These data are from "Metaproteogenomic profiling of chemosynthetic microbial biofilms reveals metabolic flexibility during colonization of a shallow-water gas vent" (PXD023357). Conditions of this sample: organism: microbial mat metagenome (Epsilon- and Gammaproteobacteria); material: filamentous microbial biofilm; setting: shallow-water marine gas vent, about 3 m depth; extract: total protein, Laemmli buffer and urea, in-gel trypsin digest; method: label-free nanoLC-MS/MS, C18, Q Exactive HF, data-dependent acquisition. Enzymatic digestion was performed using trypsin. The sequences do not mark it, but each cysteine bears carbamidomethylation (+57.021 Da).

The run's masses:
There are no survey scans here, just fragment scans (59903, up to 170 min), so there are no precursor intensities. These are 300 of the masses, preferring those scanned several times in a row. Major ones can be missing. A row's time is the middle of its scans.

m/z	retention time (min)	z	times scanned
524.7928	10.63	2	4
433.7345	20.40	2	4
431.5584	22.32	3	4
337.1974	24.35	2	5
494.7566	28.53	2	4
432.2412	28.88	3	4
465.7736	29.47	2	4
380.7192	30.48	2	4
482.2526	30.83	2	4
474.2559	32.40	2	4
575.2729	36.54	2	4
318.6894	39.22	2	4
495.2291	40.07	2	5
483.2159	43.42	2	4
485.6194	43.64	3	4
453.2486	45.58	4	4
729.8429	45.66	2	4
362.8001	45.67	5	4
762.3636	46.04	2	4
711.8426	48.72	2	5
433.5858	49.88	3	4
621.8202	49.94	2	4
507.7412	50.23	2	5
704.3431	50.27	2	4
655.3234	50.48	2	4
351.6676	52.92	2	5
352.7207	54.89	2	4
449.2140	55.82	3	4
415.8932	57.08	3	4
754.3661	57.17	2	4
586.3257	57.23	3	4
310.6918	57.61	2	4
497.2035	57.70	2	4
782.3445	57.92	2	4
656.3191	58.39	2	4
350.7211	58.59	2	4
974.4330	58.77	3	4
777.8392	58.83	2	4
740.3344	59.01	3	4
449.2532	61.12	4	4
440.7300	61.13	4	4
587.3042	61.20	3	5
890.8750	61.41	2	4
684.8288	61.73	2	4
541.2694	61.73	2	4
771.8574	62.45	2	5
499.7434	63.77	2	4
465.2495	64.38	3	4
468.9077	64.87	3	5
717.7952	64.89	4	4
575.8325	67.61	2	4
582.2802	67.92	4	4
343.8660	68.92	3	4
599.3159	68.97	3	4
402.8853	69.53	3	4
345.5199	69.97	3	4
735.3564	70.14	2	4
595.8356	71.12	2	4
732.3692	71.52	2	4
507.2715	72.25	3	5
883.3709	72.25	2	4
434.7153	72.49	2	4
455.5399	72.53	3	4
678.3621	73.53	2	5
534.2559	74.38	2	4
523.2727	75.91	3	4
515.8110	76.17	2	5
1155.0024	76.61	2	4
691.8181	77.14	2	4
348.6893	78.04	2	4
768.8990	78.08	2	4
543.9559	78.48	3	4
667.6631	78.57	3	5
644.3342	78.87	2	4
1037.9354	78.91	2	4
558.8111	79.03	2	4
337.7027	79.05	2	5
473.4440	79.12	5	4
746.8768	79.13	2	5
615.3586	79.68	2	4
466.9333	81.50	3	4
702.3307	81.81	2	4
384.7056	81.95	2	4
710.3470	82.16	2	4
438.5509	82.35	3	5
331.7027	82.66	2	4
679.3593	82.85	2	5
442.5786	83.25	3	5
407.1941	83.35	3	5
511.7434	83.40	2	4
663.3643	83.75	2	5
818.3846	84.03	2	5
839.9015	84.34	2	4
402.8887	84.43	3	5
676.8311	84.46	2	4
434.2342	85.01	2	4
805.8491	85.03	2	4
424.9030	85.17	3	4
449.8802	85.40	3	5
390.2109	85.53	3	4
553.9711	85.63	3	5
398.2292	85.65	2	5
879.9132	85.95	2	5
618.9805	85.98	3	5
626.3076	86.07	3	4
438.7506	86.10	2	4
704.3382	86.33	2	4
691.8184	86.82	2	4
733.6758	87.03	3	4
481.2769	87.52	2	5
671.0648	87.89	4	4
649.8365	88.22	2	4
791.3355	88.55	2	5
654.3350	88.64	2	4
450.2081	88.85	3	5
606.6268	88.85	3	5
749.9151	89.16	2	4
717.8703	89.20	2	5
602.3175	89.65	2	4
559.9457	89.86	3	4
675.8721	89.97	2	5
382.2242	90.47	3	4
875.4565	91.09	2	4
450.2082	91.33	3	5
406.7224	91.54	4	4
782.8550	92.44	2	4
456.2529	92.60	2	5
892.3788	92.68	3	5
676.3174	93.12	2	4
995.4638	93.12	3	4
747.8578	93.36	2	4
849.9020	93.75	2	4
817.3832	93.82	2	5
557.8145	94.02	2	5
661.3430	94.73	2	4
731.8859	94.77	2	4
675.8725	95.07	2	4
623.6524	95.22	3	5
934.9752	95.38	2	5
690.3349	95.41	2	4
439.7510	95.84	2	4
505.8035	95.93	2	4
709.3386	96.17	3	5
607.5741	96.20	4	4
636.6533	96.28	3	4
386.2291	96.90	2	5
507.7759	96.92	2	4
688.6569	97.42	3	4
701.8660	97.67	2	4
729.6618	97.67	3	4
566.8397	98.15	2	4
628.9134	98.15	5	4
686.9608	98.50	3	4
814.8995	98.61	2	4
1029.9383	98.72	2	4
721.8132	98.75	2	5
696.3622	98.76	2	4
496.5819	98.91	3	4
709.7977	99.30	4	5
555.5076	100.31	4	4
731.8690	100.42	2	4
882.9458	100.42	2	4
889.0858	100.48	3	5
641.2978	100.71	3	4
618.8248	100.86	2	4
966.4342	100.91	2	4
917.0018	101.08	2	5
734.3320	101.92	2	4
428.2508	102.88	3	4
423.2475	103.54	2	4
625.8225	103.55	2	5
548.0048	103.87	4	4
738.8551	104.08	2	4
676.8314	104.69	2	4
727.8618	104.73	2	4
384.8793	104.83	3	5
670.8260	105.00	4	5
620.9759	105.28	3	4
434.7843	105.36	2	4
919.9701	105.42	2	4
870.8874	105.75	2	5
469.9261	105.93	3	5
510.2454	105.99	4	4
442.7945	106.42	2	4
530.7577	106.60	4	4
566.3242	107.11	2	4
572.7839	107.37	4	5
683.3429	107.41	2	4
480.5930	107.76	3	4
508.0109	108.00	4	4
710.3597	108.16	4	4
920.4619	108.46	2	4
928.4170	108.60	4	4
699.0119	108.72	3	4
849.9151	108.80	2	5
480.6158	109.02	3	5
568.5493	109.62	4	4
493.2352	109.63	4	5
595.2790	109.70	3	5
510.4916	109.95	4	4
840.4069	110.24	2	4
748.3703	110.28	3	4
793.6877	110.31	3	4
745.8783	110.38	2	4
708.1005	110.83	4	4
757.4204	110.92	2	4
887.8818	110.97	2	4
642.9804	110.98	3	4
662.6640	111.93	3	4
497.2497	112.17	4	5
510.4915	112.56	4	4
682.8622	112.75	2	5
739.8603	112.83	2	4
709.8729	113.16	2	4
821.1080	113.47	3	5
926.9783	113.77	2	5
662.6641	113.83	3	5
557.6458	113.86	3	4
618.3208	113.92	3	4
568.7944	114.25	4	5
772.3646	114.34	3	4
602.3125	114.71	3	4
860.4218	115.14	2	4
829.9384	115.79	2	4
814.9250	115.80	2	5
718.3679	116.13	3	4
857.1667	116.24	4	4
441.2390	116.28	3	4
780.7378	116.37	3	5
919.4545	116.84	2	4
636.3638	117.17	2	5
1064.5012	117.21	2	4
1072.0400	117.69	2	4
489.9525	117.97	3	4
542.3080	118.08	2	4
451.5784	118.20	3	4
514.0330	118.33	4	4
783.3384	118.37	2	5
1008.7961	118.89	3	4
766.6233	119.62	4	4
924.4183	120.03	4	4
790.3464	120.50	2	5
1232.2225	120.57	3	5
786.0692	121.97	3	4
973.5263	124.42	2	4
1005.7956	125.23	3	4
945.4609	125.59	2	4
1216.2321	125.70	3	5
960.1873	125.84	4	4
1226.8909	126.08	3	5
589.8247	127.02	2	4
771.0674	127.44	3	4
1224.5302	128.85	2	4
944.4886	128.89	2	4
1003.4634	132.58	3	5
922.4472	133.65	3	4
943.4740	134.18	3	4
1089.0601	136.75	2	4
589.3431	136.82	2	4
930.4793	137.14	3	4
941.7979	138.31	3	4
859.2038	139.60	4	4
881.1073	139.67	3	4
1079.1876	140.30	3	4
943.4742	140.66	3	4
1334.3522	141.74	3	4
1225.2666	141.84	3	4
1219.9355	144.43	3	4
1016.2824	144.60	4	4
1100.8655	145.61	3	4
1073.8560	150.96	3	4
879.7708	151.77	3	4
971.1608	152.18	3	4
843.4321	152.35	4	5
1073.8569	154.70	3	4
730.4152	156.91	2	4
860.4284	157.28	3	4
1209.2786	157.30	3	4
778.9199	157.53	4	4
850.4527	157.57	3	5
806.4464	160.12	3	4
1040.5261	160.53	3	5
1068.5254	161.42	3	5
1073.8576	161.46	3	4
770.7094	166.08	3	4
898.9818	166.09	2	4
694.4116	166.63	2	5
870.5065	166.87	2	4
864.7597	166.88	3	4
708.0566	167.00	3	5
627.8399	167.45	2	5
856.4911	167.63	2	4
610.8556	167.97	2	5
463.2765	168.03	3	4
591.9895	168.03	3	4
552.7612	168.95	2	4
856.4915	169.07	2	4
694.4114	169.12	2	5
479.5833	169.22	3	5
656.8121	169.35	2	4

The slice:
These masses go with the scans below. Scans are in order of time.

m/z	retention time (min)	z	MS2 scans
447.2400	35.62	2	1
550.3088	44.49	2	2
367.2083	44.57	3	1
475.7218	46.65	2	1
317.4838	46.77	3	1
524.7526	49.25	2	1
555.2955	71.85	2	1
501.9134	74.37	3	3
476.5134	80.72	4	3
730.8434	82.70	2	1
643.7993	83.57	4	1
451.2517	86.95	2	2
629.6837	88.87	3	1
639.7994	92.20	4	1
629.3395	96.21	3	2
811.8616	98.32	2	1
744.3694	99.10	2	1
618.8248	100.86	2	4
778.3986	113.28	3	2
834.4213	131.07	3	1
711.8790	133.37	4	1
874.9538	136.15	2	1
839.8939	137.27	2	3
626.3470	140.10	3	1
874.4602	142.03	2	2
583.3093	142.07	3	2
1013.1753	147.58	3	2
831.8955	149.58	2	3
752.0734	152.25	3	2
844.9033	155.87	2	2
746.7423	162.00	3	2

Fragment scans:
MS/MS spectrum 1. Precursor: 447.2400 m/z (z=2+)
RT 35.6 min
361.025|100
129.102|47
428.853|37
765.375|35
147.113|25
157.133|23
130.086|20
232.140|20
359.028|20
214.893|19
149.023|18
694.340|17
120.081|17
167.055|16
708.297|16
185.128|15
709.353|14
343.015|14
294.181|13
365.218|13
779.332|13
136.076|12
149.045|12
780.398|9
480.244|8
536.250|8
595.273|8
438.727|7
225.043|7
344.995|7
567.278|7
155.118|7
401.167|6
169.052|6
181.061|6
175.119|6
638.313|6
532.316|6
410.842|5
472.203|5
Peak identities:
120.081	immonium F
129.102	y1-H2O
130.086	y1-NH3
147.113	y1
294.181	y2
365.218	y3
401.167	internal AVDD
438.727	p-NH3(2+)
480.244	y4
595.273	y5
694.340	y6
765.375	y7
Plausible peptides:
#1 KAVDDAFK [confident]

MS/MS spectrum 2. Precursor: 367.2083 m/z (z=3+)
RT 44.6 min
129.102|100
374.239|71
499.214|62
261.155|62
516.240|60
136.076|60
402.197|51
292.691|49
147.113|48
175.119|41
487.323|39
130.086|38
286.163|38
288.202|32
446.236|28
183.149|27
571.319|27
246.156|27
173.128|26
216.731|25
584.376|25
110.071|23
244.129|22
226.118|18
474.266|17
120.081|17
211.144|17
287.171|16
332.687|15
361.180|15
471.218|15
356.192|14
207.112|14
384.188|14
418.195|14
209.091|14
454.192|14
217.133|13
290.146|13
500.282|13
Peak identities:
129.102	y1-H2O
130.086	y1-NH3
147.113	y1
183.149	internal PI-CO
211.144	internal PI
244.129	y2-NH3
261.155	y2
287.171	b3
292.691	y5(2+)
374.239	y3
384.188	b4-H2O
402.197	b4
487.323	y4
499.214	b5-NH3
516.240	b5
584.376	y5
Plausible peptides:
#1 KGTDNPIINK [leaning]
#2 KGTDNPILNK [doubtful]
I/L variants: identical fragment masses.

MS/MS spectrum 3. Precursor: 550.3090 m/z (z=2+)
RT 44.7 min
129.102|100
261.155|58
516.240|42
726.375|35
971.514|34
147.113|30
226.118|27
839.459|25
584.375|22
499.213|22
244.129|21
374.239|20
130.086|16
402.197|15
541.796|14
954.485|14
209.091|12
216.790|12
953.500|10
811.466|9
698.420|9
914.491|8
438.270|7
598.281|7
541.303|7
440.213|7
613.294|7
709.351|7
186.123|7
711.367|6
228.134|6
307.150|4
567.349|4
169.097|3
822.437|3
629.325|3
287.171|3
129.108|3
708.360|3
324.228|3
Peak identities:
129.102	y1-H2O
130.086	y1-NH3
147.113	y1
169.097	b2-NH3
186.123	b2
228.134	internal IN
244.129	y2-NH3
261.155	y2
287.171	b3
307.150	b6(2+)
324.228	internal PII
374.239	y3
402.197	b4
438.270	internal NPII
440.213	internal DNPI
499.213	b5-NH3
516.240	b5
541.303	p-H2O(2+)
541.796	p-NH3(2+)
567.349	y5-NH3
584.375	y5
613.294	b6
698.420	y6
708.360	b7-H2O
709.351	b7-NH3
726.375	b7
811.466	a8
822.437	b8-NH3
839.459	b8
914.491	y8
953.500	b9
954.485	y9-NH3
971.514	y9
Plausible peptides:
#1 KGTDNPIINK [leaning]
#2 KGTDNPILNK [doubtful]
I/L variants: identical fragment masses.

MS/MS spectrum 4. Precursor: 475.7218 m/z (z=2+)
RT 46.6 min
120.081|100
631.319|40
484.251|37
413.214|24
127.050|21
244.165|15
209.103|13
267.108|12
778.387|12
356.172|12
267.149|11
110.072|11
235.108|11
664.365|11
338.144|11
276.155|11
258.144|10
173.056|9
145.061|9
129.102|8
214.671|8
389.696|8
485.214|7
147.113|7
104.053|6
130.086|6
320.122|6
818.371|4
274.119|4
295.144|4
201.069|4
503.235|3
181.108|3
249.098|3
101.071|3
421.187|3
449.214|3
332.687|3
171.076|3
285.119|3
Peak identities:
110.072	immonium H
120.081	immonium F
129.102	y1-H2O
130.086	y1-NH3
145.061	a2
147.113	y1
173.056	b2
181.108	internal AH-CO
209.103	internal AH
249.098	internal HE-H2O
258.144	y2-H2O
267.108	internal HE
267.149	internal FF-CO
276.155	y2
295.144	internal FF
320.122	b3
338.144	b6(2+)
356.172	internal FAH
389.696	y6(2+)
413.214	y3
484.251	y4
485.214	internal FAHE
631.319	y5
778.387	y6
Plausible peptides:
#1 GDFFAHEK [confident]

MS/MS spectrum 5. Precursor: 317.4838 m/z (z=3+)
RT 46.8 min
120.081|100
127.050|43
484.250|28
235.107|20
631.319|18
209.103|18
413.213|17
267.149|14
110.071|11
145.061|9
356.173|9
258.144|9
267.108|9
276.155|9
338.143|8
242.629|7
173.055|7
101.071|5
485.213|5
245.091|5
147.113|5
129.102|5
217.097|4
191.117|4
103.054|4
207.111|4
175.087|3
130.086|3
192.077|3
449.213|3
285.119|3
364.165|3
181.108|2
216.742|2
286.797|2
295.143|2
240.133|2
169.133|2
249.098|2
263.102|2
Same neutral mass as scan 4, at another charge and at about the same time. Shared peaks include that scan's b2, b6(2+), y1, y2, y3, y4 and y5.
Peak identities:
110.071	immonium H
120.081	immonium F
129.102	y1-H2O
130.086	y1-NH3
145.061	a2
147.113	y1
173.055	b2
181.108	internal AH-CO
207.111	y3(2+)
209.103	internal AH
235.107	internal DF-CO
242.629	y4(2+)
249.098	internal HE-H2O
258.144	y2-H2O
263.102	internal DF
267.108	internal HE
267.149	internal FF-CO
276.155	y2
295.143	internal FF
338.143	b6(2+)
356.173	internal FAH
413.213	y3
484.250	y4
485.213	internal FAHE
631.319	y5
Plausible peptides:
#1 GDFFAHEK [confident]

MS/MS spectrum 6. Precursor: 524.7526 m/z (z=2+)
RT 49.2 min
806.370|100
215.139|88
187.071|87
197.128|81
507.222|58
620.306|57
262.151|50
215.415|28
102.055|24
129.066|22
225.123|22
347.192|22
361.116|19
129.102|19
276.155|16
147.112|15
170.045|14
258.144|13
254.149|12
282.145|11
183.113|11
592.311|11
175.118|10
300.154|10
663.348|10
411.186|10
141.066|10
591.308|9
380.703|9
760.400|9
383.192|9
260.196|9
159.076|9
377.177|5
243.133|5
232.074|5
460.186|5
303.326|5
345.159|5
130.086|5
Peak identities:
102.055	a1
129.102	y1-H2O
130.086	y1-NH3
147.112	y1
159.076	internal GE-CO
187.071	internal GE
215.139	a2
225.123	b2-H2O
232.074	internal CA
243.133	b2
258.144	y2-H2O
276.155	y2
282.145	b3-H2O
300.154	b3
345.159	internal ICA
347.192	y3
361.116	internal CAE
411.186	b4-H2O
460.186	internal GEIC
507.222	y4
620.306	y5
806.370	y7
Plausible peptides:
#1 EIGEICAEK [confident]

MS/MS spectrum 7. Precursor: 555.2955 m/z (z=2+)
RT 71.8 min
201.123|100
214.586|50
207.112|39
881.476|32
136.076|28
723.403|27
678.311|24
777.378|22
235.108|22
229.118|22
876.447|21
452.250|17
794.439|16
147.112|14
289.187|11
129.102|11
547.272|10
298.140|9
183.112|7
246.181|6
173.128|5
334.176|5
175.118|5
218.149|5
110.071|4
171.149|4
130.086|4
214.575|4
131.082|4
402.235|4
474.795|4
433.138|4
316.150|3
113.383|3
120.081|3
Peak identities:
129.102	y1-H2O
130.086	y1-NH3
136.076	immonium Y
147.112	y1
201.123	a2
218.149	y2
229.118	b2
289.187	y3
298.140	b3-H2O
316.150	b3
452.250	y4
723.403	y7
794.439	y8
881.476	y9
Plausible peptides:
#1 DLSAGTLYAAK [confident]
Another precursor seems to contribute: AYVVMGEDVK/2 at m/z 555.78, with b2 235.108, y2 246.181, b3 334.176, y5 547.272, y6 678.311, y7 777.378, y8 876.447

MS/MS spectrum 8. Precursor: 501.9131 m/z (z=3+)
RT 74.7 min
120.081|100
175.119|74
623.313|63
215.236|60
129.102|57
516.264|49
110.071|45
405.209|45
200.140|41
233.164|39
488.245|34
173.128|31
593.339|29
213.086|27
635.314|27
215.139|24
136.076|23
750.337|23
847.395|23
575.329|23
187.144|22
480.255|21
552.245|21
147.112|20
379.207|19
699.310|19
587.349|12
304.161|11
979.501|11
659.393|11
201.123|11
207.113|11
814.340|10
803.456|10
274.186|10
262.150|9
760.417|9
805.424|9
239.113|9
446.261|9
Peak identities:
110.071	immonium H
120.081	immonium F
175.119	y1
304.161	y2
379.207	b3
405.209	y3
480.255	b4
488.245	y4-CH4SO
552.245	y4
575.329	b5-H2O
593.339	b5
635.314	y5-CH4SO
699.310	y5
750.337	y6-CH4SO
805.424	b7
814.340	y6
847.395	y7-CH4SO
Plausible peptides:
#1 LQHTLPDFM[+15.9949]TER [confident]

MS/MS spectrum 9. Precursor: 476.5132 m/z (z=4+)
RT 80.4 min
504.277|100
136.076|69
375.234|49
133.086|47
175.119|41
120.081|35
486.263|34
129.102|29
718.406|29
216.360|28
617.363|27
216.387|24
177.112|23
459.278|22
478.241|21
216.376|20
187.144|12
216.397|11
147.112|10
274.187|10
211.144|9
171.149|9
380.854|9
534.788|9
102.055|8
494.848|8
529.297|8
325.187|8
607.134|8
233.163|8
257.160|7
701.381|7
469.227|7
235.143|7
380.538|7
Peak identities:
102.055	immonium E
120.081	b2-H2O(2+)
175.119	y1
211.144	internal PL
257.160	b2
274.187	y2
325.187	internal PLN
375.234	y3
486.263	y4-H2O
504.277	y4
617.363	y5
701.381	y6-NH3
718.406	y6
Plausible peptides:
#1 QKM[+15.9949]DKPLNITTIETVR [fairly confident]

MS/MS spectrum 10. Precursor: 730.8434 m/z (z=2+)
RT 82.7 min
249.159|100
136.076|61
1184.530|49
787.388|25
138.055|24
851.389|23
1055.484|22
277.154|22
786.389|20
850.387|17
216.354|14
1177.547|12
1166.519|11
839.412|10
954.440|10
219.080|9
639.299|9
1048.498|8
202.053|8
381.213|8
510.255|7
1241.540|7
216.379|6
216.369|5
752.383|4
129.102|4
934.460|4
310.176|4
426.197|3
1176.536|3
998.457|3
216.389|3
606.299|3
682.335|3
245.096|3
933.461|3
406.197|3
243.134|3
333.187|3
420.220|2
Peak identities:
129.102	y1-H2O
136.076	immonium Y
243.134	internal IE
249.159	a2
277.154	b2
310.176	y2
381.213	y3
406.197	b3
510.255	y4
639.299	y5
752.383	y6
839.412	y7
954.440	y8
1055.484	y9
1166.519	y10-H2O
1184.530	y10
Plausible peptides:
#1 YIETDSLEEAYK [tentative]
#2 YIETDSIEEAYK [tentative]
I/L variants: identical fragment masses.
Another precursor seems to contribute: AM[+15.9949]ENFPM[+15.9949]WSGTR/2 at m/z 729.81, with b2 219.080, y3 333.187, y4 420.220, y5 606.299, y7 850.387

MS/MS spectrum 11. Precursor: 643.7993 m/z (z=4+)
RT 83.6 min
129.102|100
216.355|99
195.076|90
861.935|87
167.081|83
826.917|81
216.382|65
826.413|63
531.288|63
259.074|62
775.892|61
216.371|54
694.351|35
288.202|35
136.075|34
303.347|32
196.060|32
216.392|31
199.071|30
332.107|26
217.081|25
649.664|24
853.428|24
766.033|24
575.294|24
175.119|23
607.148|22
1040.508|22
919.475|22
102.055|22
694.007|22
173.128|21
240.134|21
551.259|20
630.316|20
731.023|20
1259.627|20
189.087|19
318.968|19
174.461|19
Peak identities: nothing assigned
Plausible peptides: no confident match

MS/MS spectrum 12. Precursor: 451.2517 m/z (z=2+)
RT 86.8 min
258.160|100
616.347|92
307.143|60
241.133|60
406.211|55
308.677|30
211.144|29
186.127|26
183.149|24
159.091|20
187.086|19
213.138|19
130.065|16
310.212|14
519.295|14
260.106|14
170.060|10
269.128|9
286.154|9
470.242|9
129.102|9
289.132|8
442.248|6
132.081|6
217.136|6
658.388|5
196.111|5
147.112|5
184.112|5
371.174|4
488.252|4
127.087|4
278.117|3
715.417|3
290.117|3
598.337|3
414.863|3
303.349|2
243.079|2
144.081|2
Peak identities:
129.102	y1-H2O
147.112	y1
159.091	immonium W
183.149	internal PI-CO
211.144	internal PI
258.160	a2
260.106	internal VC
286.154	b2
289.132	y2-H2O
290.117	y2-NH3
307.143	y2
308.677	y5(2+)
310.212	internal VPI
406.211	y3
442.248	p-H2O(2+)
470.242	internal PIVC
519.295	y4
616.347	y5
715.417	y6
Plausible peptides:
#1 WVPIVCK [confident]

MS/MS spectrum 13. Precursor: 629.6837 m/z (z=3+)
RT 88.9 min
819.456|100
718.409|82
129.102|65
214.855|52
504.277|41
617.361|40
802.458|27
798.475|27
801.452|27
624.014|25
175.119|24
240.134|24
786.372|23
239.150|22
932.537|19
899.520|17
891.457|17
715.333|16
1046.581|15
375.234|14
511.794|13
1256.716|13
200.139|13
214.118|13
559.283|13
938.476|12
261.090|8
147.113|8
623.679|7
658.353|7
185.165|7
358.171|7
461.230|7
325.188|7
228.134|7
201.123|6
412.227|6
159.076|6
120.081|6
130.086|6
Against scan 9, the neutral mass is about 15.99 Da lighter. The peaks in common include scan 9's y1, y3, y4, y5 and y6.
Peak identities:
120.081	b2-H2O(2+)
175.119	y1
200.139	internal LN-CO
201.123	internal TV
228.134	internal LN
239.150	b2-H2O
240.134	b2-NH3
325.188	internal PLN
375.234	y3
412.227	b7-H2O(2+)
504.277	y4
617.361	y5
623.679	p-H2O(3+)
624.014	p-NH3(3+)
718.409	y6
801.452	y7-H2O
802.458	y7-H2O isotope
819.456	y7
932.537	y8
938.476	b8-NH3
1046.581	y9
1256.716	y11
Plausible peptides:
#1 QKMDKPLNITTIETVR [confident]

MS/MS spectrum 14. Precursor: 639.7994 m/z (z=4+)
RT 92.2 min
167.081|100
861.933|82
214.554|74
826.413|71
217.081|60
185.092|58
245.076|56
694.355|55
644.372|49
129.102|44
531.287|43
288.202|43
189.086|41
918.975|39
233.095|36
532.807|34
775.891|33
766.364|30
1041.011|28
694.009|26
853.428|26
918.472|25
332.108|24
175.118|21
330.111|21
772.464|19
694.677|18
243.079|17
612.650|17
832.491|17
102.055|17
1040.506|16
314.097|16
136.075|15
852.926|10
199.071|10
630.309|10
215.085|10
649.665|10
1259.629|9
Peak identities: nothing assigned
Plausible peptides: unknown

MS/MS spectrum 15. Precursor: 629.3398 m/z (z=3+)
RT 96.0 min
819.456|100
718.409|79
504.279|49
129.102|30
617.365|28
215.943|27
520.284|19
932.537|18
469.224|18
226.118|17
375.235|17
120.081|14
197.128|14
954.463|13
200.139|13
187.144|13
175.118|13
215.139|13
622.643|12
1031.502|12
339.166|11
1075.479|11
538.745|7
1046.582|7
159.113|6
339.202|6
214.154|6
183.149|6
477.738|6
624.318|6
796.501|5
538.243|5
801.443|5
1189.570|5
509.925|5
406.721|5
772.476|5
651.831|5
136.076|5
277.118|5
Relative to scan 9, this peptide measures about 17.03 Da lighter. The peaks in common include that scan's y1, y3, y4, y5 and y6.
Peak identities:
175.118	y1
187.144	internal IT-CO
197.128	internal IT-H2O
215.139	internal IT
375.235	y3
469.224	b8-NH3(2+)
477.738	b8(2+)
504.279	y4
617.365	y5
718.409	y6
801.443	y7-H2O
819.456	y7
932.537	y8
954.463	b8
1046.582	y9
Plausible peptides:
#1 [-17.0265]-QKM[+15.9949]DKPLNITTIETVR [confident]

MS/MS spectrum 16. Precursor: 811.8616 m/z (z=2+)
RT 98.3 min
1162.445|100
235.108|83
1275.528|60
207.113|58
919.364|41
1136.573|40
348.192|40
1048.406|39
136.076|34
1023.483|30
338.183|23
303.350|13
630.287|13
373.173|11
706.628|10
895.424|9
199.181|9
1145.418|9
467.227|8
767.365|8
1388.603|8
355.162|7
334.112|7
Peak identities:
136.076	immonium Y
207.113	a2
235.108	b2
338.183	y2
348.192	b3
467.227	y3
630.287	y4
919.364	y6
1048.406	y7
1145.418	y8-NH3
1162.445	y8
1275.528	y9
1388.603	y10
Plausible peptides:
#1 AYLLNECEYEYR [confident]
Another precursor seems to contribute: ISDGILQQTAEQYR/2 at m/z 811.41, with b4 373.173, y6 767.365, y7 895.424, y8 1023.483, y9 1136.573

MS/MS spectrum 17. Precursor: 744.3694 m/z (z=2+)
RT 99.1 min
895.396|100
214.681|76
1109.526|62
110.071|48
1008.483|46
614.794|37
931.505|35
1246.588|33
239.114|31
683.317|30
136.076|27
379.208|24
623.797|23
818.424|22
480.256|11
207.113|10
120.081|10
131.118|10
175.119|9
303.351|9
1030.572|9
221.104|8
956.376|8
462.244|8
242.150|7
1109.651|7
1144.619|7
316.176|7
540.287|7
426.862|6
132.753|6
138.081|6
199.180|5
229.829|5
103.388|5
Against scan 8, the neutral mass is about 15.99 Da lighter. Recurring here: that scan's b3, b4 and y1. Moved by the same mass: that scan's y5 to 683.317.
Peak identities:
110.071	immonium H
120.081	immonium F
175.119	y1
221.104	internal HT-H2O
239.114	internal HT
242.150	b2
379.208	b3
462.244	b4-H2O
480.256	b4
614.794	y10-H2O(2+)
623.797	y10(2+)
683.317	y5
895.396	y7
1008.483	y8
1109.526	y9
1246.588	y10
Plausible peptides:
#1 LQHTLPDFMTER [confident]

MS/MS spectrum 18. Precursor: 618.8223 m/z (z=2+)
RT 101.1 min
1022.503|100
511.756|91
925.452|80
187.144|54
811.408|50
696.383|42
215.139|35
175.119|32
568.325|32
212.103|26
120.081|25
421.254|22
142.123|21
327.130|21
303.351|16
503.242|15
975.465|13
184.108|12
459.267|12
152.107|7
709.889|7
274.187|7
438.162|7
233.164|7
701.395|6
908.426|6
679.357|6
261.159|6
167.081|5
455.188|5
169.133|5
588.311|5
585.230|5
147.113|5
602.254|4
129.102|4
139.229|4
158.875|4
Peak identities:
120.081	immonium F
175.119	y1
184.108	internal PN-CO
187.144	a2
212.103	internal PN
215.139	b2
274.187	y2
327.130	internal PND
421.254	y3
455.188	internal PNDQ
503.242	y8-NH3(2+)
511.756	y8(2+)
568.325	y4
602.254	internal PNDQF
679.357	y5-NH3
696.383	y5
811.408	y6
908.426	y7-NH3
925.452	y7
1022.503	y8
Plausible peptides:
#1 LTPNDQFFVR [confident]

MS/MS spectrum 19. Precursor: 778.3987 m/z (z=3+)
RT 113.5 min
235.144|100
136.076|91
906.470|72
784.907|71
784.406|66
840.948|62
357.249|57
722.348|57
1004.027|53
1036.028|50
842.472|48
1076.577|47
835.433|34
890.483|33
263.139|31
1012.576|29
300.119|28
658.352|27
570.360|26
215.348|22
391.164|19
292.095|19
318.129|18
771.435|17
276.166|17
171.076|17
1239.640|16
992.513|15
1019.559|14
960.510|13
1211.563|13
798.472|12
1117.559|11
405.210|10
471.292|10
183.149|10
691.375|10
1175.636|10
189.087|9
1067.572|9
Peak identities:
136.076	immonium Y
235.144	a2
263.139	b2
292.095	internal SGM[+15.9949]
357.249	y3
391.164	internal SGM[+15.9949]V
471.292	y4
570.360	y5
691.375	y13(2+)
784.406	y15(2+)
784.907	y15(2+) isotope
798.472	y7
840.948	y16(2+)
890.483	y17(2+)
960.510	y19-CH4SO(2+)
992.513	y19(2+)
1004.027	y20-CH4SO(2+)
1036.028	y20(2+)
1067.572	y10
1117.559	y21(2+)
Plausible peptides:
#1 VYSGM[+15.9949]VIGESARPGDLDVNPLK [confident]

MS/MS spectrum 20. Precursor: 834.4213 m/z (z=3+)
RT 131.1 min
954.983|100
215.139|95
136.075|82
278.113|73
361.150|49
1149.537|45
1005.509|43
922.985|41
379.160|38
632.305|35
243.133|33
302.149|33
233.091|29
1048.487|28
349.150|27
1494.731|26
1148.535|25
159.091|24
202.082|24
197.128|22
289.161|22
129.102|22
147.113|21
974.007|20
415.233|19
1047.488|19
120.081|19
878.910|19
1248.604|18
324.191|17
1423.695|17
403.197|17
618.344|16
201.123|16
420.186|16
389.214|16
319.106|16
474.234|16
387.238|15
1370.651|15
Peak identities:
120.081	immonium F
129.102	y1-H2O
136.075	immonium Y
147.113	y1
197.128	internal TI-H2O
215.139	internal TI
278.113	b2
302.149	internal PGF
361.150	b3-H2O
379.160	b3
389.214	internal GFIA
403.197	internal TPGF
415.233	internal PGFI
474.234	b4-H2O
618.344	y5
922.985	y17-CH4SO(2+)
954.983	y17(2+)
1005.509	y18(2+)
1423.695	y12
1494.731	y13
Plausible peptides:
#1 YNTITPGFIATEM[+15.9949]TDVLKDEVK [fairly confident]

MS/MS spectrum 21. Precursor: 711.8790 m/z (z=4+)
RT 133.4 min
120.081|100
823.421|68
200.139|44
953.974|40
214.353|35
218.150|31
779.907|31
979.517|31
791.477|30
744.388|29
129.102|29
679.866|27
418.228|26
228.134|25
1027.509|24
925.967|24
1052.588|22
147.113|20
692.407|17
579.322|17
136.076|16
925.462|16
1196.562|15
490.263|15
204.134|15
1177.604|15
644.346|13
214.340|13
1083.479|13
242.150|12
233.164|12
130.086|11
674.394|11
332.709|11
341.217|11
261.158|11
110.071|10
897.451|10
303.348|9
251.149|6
Peak identities:
110.071	immonium H
120.081	immonium F
129.102	y1-H2O
130.086	y1-NH3
147.113	y1
200.139	y2-H2O
218.150	y2
242.150	b3
251.149	internal IH
418.228	y4
579.322	b6
644.346	y11(2+)
674.394	b7-H2O
679.866	y12(2+)
692.407	b7
744.388	y13(2+)
779.907	y14(2+)
791.477	b8
823.421	y15(2+)
925.462	y17(2+)
925.967	y17(2+) isotope
953.974	y18(2+)
1027.509	y19(2+)
1052.588	b11
Plausible peptides:
#1 IGAIHSIVFGGFSAEALKDRIEDAEAK [confident]

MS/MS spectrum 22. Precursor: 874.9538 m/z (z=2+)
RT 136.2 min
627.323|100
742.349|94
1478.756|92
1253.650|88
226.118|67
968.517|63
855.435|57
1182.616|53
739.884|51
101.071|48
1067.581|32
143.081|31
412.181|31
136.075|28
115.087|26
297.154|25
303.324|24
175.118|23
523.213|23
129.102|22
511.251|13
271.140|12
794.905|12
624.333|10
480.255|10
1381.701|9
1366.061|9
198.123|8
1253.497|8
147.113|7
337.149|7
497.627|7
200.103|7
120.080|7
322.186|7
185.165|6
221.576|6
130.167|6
Peak identities:
101.071	immonium Q
115.087	a2
120.080	immonium F
143.081	b2
175.118	y1
198.123	internal QP-CO
200.103	internal AQ
226.118	internal QP
271.140	b3
297.154	internal AQP
322.186	y2
412.181	internal PQAD
480.255	y4
511.251	internal PQADV
624.333	internal PQADVL
627.323	y5
739.884	y13(2+)
742.349	y6
794.905	y14-H2O(2+)
855.435	y7
968.517	y8
1067.581	y9
1182.616	y10
1253.650	y11
1381.701	y12
1478.756	y13
Plausible peptides:
#1 AAQPQADVLLN[+0.9840]FASFR [confident]

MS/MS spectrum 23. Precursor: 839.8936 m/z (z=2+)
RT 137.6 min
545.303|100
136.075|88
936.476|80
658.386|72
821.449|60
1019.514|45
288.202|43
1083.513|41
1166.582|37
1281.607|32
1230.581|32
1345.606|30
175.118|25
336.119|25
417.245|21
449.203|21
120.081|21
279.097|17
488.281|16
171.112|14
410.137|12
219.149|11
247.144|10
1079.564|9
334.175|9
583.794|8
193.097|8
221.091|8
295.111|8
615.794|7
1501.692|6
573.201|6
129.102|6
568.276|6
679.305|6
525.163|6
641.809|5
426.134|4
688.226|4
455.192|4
Peak identities:
120.081	immonium F
136.075	immonium Y
171.112	b2
175.118	y1
193.097	internal GY-CO
221.091	internal GY
279.097	internal YD
288.202	y2
295.111	internal FM[+15.9949]
334.175	b3
336.119	internal GYD
410.137	internal DFM[+15.9949]
417.245	y3
426.134	internal M[+15.9949]DY
449.203	b4
488.281	y4
525.163	internal DFM[+15.9949]D
545.303	y5
573.201	internal YDFM[+15.9949]
583.794	y10-CH4SO(2+)
615.794	y10(2+)
658.386	y6
679.305	b6-CH4SO
821.449	y7
936.476	y8
1019.514	y9-CH4SO
1083.513	y9
1166.582	y10-CH4SO
1230.581	y10
1281.607	y11-CH4SO
1345.606	y11
1501.692	y13-CH4SO
Plausible peptides:
#1 IGYDFM[+15.9949]DYLGAELR [tentative]
#2 LGYDFM[+15.9949]DYLGAELR [tentative]
I/L variants: identical fragment masses.

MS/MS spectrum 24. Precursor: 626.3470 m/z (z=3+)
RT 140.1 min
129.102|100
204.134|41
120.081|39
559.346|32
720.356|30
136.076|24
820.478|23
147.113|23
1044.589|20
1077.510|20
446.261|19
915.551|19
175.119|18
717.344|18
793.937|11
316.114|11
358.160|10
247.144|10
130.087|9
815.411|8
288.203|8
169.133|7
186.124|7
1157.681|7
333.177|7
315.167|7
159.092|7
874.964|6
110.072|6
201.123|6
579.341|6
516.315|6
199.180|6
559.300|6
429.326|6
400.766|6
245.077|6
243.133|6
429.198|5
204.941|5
Peak identities: nothing assigned
Plausible peptides: not identified

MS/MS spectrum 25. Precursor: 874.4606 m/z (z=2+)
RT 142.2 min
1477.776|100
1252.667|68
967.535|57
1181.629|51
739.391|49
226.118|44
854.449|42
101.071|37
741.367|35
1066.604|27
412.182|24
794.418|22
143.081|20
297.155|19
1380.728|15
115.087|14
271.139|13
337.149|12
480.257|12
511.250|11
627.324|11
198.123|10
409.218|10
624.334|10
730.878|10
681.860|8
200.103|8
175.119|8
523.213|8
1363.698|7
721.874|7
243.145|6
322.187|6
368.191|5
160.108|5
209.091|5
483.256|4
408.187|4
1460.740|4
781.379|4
Relative to scan 22, this peptide measures about 0.99 Da lighter. Shared peaks include scan 22's b2, b3, y1, y2, y4 and y5. Shifted by that mass: that scan's y6 to 741.367, y7 to 854.449, y8 to 967.535, y9 to 1066.604, y10 to 1181.629.
Peak identities:
101.071	immonium Q
115.087	a2
143.081	b2
175.119	y1
198.123	internal QP-CO
200.103	internal AQ
226.118	internal QP
243.145	a3
271.139	b3
297.155	internal AQP
322.187	y2
368.191	b4
409.218	y3
412.182	internal PQAD
480.257	y4
511.250	internal PQADV
624.334	internal PQADVL
627.324	y5
681.860	y12-H2O(2+)
730.878	y13-NH3(2+)
739.391	y13(2+)
741.367	y6
781.379	b8
794.418	y14-H2O(2+)
854.449	y7
967.535	y8
1066.604	y9
1181.629	y10
1252.667	y11
1363.698	y12-NH3
1380.728	y12
1460.740	y13-NH3
1477.776	y13
Plausible peptides:
#1 AAQPQADVLLNFASFR [confident]

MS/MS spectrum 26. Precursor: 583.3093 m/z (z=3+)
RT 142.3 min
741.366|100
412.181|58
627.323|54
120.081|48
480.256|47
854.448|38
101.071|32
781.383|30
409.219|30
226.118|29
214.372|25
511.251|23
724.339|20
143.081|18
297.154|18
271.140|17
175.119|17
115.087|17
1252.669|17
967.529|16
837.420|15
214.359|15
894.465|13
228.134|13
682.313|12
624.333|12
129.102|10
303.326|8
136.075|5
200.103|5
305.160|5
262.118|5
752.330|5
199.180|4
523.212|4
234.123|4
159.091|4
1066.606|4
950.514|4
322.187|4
The same neutral mass as scan 25, in a different charge state and at about the same time. The peaks in common include that scan's y3, y4, y5, y6, y7, y8, y9 and y11.
Peak identities:
101.071	immonium Q
115.087	a2
120.081	immonium F
143.081	b2
175.119	y1
200.103	internal AQ
226.118	internal QP
228.134	internal LN
234.123	internal NF-CO
262.118	internal NF
271.140	b3
297.154	internal AQP
305.160	y2-NH3
322.187	y2
409.219	y3
412.181	internal PQAD
480.256	y4
511.251	internal PQADV
624.333	internal PQADVL
627.323	y5
682.313	b7
724.339	y6-NH3
741.366	y6
781.383	b8
837.420	y7-NH3
854.448	y7
894.465	b9
950.514	y8-NH3
967.529	y8
1066.606	y9
1252.669	y11
Plausible peptides:
#1 AAQPQADVLLNFASFR [confident]

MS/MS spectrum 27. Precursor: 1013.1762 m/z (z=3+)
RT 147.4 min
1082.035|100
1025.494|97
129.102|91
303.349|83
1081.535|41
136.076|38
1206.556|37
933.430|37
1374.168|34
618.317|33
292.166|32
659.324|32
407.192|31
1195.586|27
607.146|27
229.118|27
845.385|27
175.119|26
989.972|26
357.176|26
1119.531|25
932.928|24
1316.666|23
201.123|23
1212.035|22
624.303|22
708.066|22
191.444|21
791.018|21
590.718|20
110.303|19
Peak identities: nothing assigned
Plausible peptides: no peptide assigned

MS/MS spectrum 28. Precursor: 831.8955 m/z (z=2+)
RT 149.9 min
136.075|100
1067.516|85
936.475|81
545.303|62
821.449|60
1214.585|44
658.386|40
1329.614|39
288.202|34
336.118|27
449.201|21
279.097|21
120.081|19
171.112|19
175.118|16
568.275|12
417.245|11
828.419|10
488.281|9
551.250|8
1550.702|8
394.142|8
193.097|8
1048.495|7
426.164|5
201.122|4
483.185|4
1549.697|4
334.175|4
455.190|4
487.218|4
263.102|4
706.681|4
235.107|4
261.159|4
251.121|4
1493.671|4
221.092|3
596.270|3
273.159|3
Peak identities:
120.081	immonium F
136.075	immonium Y
171.112	b2
175.118	y1
193.097	internal GY-CO
221.092	internal GY
235.107	internal DF-CO
263.102	internal DF
279.097	internal YD
288.202	y2
334.175	b3
336.118	internal GYD
394.142	internal DFM
417.245	y3
426.164	internal YDF
449.201	b4
483.185	internal GYDF
488.281	y4
545.303	y5
568.275	a5
596.270	b5
658.386	y6
821.449	y7
936.475	y8
1067.516	y9
1214.585	y10
1329.614	y11
1549.697	y13
Plausible peptides:
#1 IGYDFMDYLGAELR [tentative]
#2 LGYDFMDYLGAELR [tentative]
I/L variants: identical fragment masses.

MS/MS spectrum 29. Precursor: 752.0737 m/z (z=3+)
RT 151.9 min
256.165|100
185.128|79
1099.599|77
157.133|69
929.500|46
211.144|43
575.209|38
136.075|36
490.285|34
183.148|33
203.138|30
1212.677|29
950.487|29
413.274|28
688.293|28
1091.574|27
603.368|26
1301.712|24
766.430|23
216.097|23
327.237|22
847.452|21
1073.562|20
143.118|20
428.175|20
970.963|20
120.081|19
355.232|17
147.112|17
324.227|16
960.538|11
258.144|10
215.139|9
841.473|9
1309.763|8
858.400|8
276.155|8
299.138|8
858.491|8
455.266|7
Peak identities:
136.075	immonium Y
147.112	y1
157.133	a2
185.128	b2
215.139	internal LT
216.097	internal SQ
256.165	b3
258.144	y2-H2O
276.155	y2
327.237	a4
355.232	b4
428.175	internal PSQD
490.285	y4
575.209	internal PSQDM[+15.9949]
603.368	y5
688.293	internal PSQDM[+15.9949]I
766.430	y6
929.500	y7
950.487	y16(2+)
1099.599	y9
1212.677	y10
Plausible peptides:
#1 AIAVPSQDM[+15.9949]ILGLYYLTLEK [confident]

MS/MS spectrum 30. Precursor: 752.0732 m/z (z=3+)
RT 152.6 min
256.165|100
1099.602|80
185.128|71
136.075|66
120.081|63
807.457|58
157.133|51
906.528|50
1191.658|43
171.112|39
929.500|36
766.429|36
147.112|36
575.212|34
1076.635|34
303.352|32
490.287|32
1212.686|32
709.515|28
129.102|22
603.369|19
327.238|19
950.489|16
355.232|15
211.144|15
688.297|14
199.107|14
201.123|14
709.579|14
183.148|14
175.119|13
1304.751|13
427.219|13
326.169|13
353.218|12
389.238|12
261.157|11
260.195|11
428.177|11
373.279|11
The same precursor as scan 29. Recurring here: that scan's y1, y4, y5, y6, y7, y9, y10 and y16(2+).
Peak identities:
129.102	y1-H2O
136.075	immonium Y
147.112	y1
157.133	a2
171.112	internal AV
185.128	b2
256.165	b3
327.238	a4
355.232	b4
389.238	y3
428.177	internal PSQD
490.287	y4
575.212	internal PSQDM[+15.9949]
603.369	y5
688.297	internal PSQDM[+15.9949]I
766.429	y6
929.500	y7
950.489	y16(2+)
1099.602	y9
1212.686	y10
Plausible peptides:
#1 AIAVPSQDM[+15.9949]ILGLYYLTLEK [confident]

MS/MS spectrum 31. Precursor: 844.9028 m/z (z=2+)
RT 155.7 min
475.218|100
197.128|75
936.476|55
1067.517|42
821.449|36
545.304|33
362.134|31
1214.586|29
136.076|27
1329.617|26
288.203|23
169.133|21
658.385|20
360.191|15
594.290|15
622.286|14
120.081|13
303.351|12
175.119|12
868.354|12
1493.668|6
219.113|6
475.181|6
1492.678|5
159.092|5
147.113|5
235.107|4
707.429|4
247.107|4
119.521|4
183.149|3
Peak identities:
120.081	immonium F
136.076	immonium Y
169.133	a2
175.119	y1
197.128	b2
288.203	y2
360.191	b3
475.218	b4
545.304	y5
594.290	a5
622.286	b5
658.385	y6
821.449	y7
868.354	b7
936.476	y8
1067.517	y9
1214.586	y10
1329.617	y11
1492.678	y12
Plausible peptides:
#1 [+26.0157]-IGYDFMDYLGAELR [tentative]
#2 [+26.0157]-LGYDFMDYLGAELR [tentative]
I/L variants: identical fragment masses.

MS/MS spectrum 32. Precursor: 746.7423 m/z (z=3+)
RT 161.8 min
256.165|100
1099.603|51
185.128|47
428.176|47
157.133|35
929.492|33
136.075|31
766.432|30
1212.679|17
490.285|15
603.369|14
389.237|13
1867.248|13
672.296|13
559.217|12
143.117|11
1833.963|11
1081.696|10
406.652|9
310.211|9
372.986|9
Against scan 30, this peptide measures about 15.99 Da lighter. The peaks in common include scan 30's b3, y3, y4, y5, y6, y7, y9 and y10.
Peak identities:
136.075	immonium Y
157.133	a2
185.128	b2
256.165	b3
389.237	y3
428.176	internal PSQD
490.285	y4
559.217	internal PSQDM
603.369	y5
672.296	internal PSQDMI
766.432	y6
929.492	y7
1099.603	y9
1212.679	y10
Plausible peptides:
#1 AIAVPSQDMILGLYYLTLEK [fairly confident]

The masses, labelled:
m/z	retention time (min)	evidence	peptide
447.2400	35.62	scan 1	KAVDDAFK
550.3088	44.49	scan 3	KGTDNPIINK (I or L uncertain)
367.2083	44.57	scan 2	KGTDNPIINK (I or L uncertain)
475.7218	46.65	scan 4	GDFFAHEK
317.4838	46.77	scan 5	GDFFAHEK
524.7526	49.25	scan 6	EIGEICAEK
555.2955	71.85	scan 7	DLSAGTLYAAK
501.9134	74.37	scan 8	LQHTLPDFM[+15.9949]TER
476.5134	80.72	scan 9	QKM[+15.9949]DKPLNITTIETVR
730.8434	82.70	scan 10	YIETDSLEEAYK (I or L uncertain)
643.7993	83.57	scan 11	unassigned
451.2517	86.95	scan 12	WVPIVCK
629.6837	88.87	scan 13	QKMDKPLNITTIETVR
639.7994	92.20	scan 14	unassigned
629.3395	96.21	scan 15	[-17.0265]-QKM[+15.9949]DKPLNITTIETVR
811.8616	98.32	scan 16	AYLLNECEYEYR
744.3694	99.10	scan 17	LQHTLPDFMTER
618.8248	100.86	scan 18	LTPNDQFFVR
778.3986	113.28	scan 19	VYSGM[+15.9949]VIGESARPGDLDVNPLK
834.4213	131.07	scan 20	YNTITPGFIATEM[+15.9949]TDVLKDEVK
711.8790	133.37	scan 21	IGAIHSIVFGGFSAEALKDRIEDAEAK
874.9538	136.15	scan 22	AAQPQADVLLN[+0.9840]FASFR
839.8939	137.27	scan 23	IGYDFM[+15.9949]DYLGAELR (I or L uncertain)
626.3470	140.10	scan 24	unassigned
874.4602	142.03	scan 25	AAQPQADVLLNFASFR
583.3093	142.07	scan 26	AAQPQADVLLNFASFR
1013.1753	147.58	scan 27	unassigned
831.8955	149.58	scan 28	IGYDFMDYLGAELR (I or L uncertain)
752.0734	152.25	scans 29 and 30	AIAVPSQDM[+15.9949]ILGLYYLTLEK
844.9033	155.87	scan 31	[+26.0157]-IGYDFMDYLGAELR (I or L uncertain)
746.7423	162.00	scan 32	AIAVPSQDMILGLYYLTLEK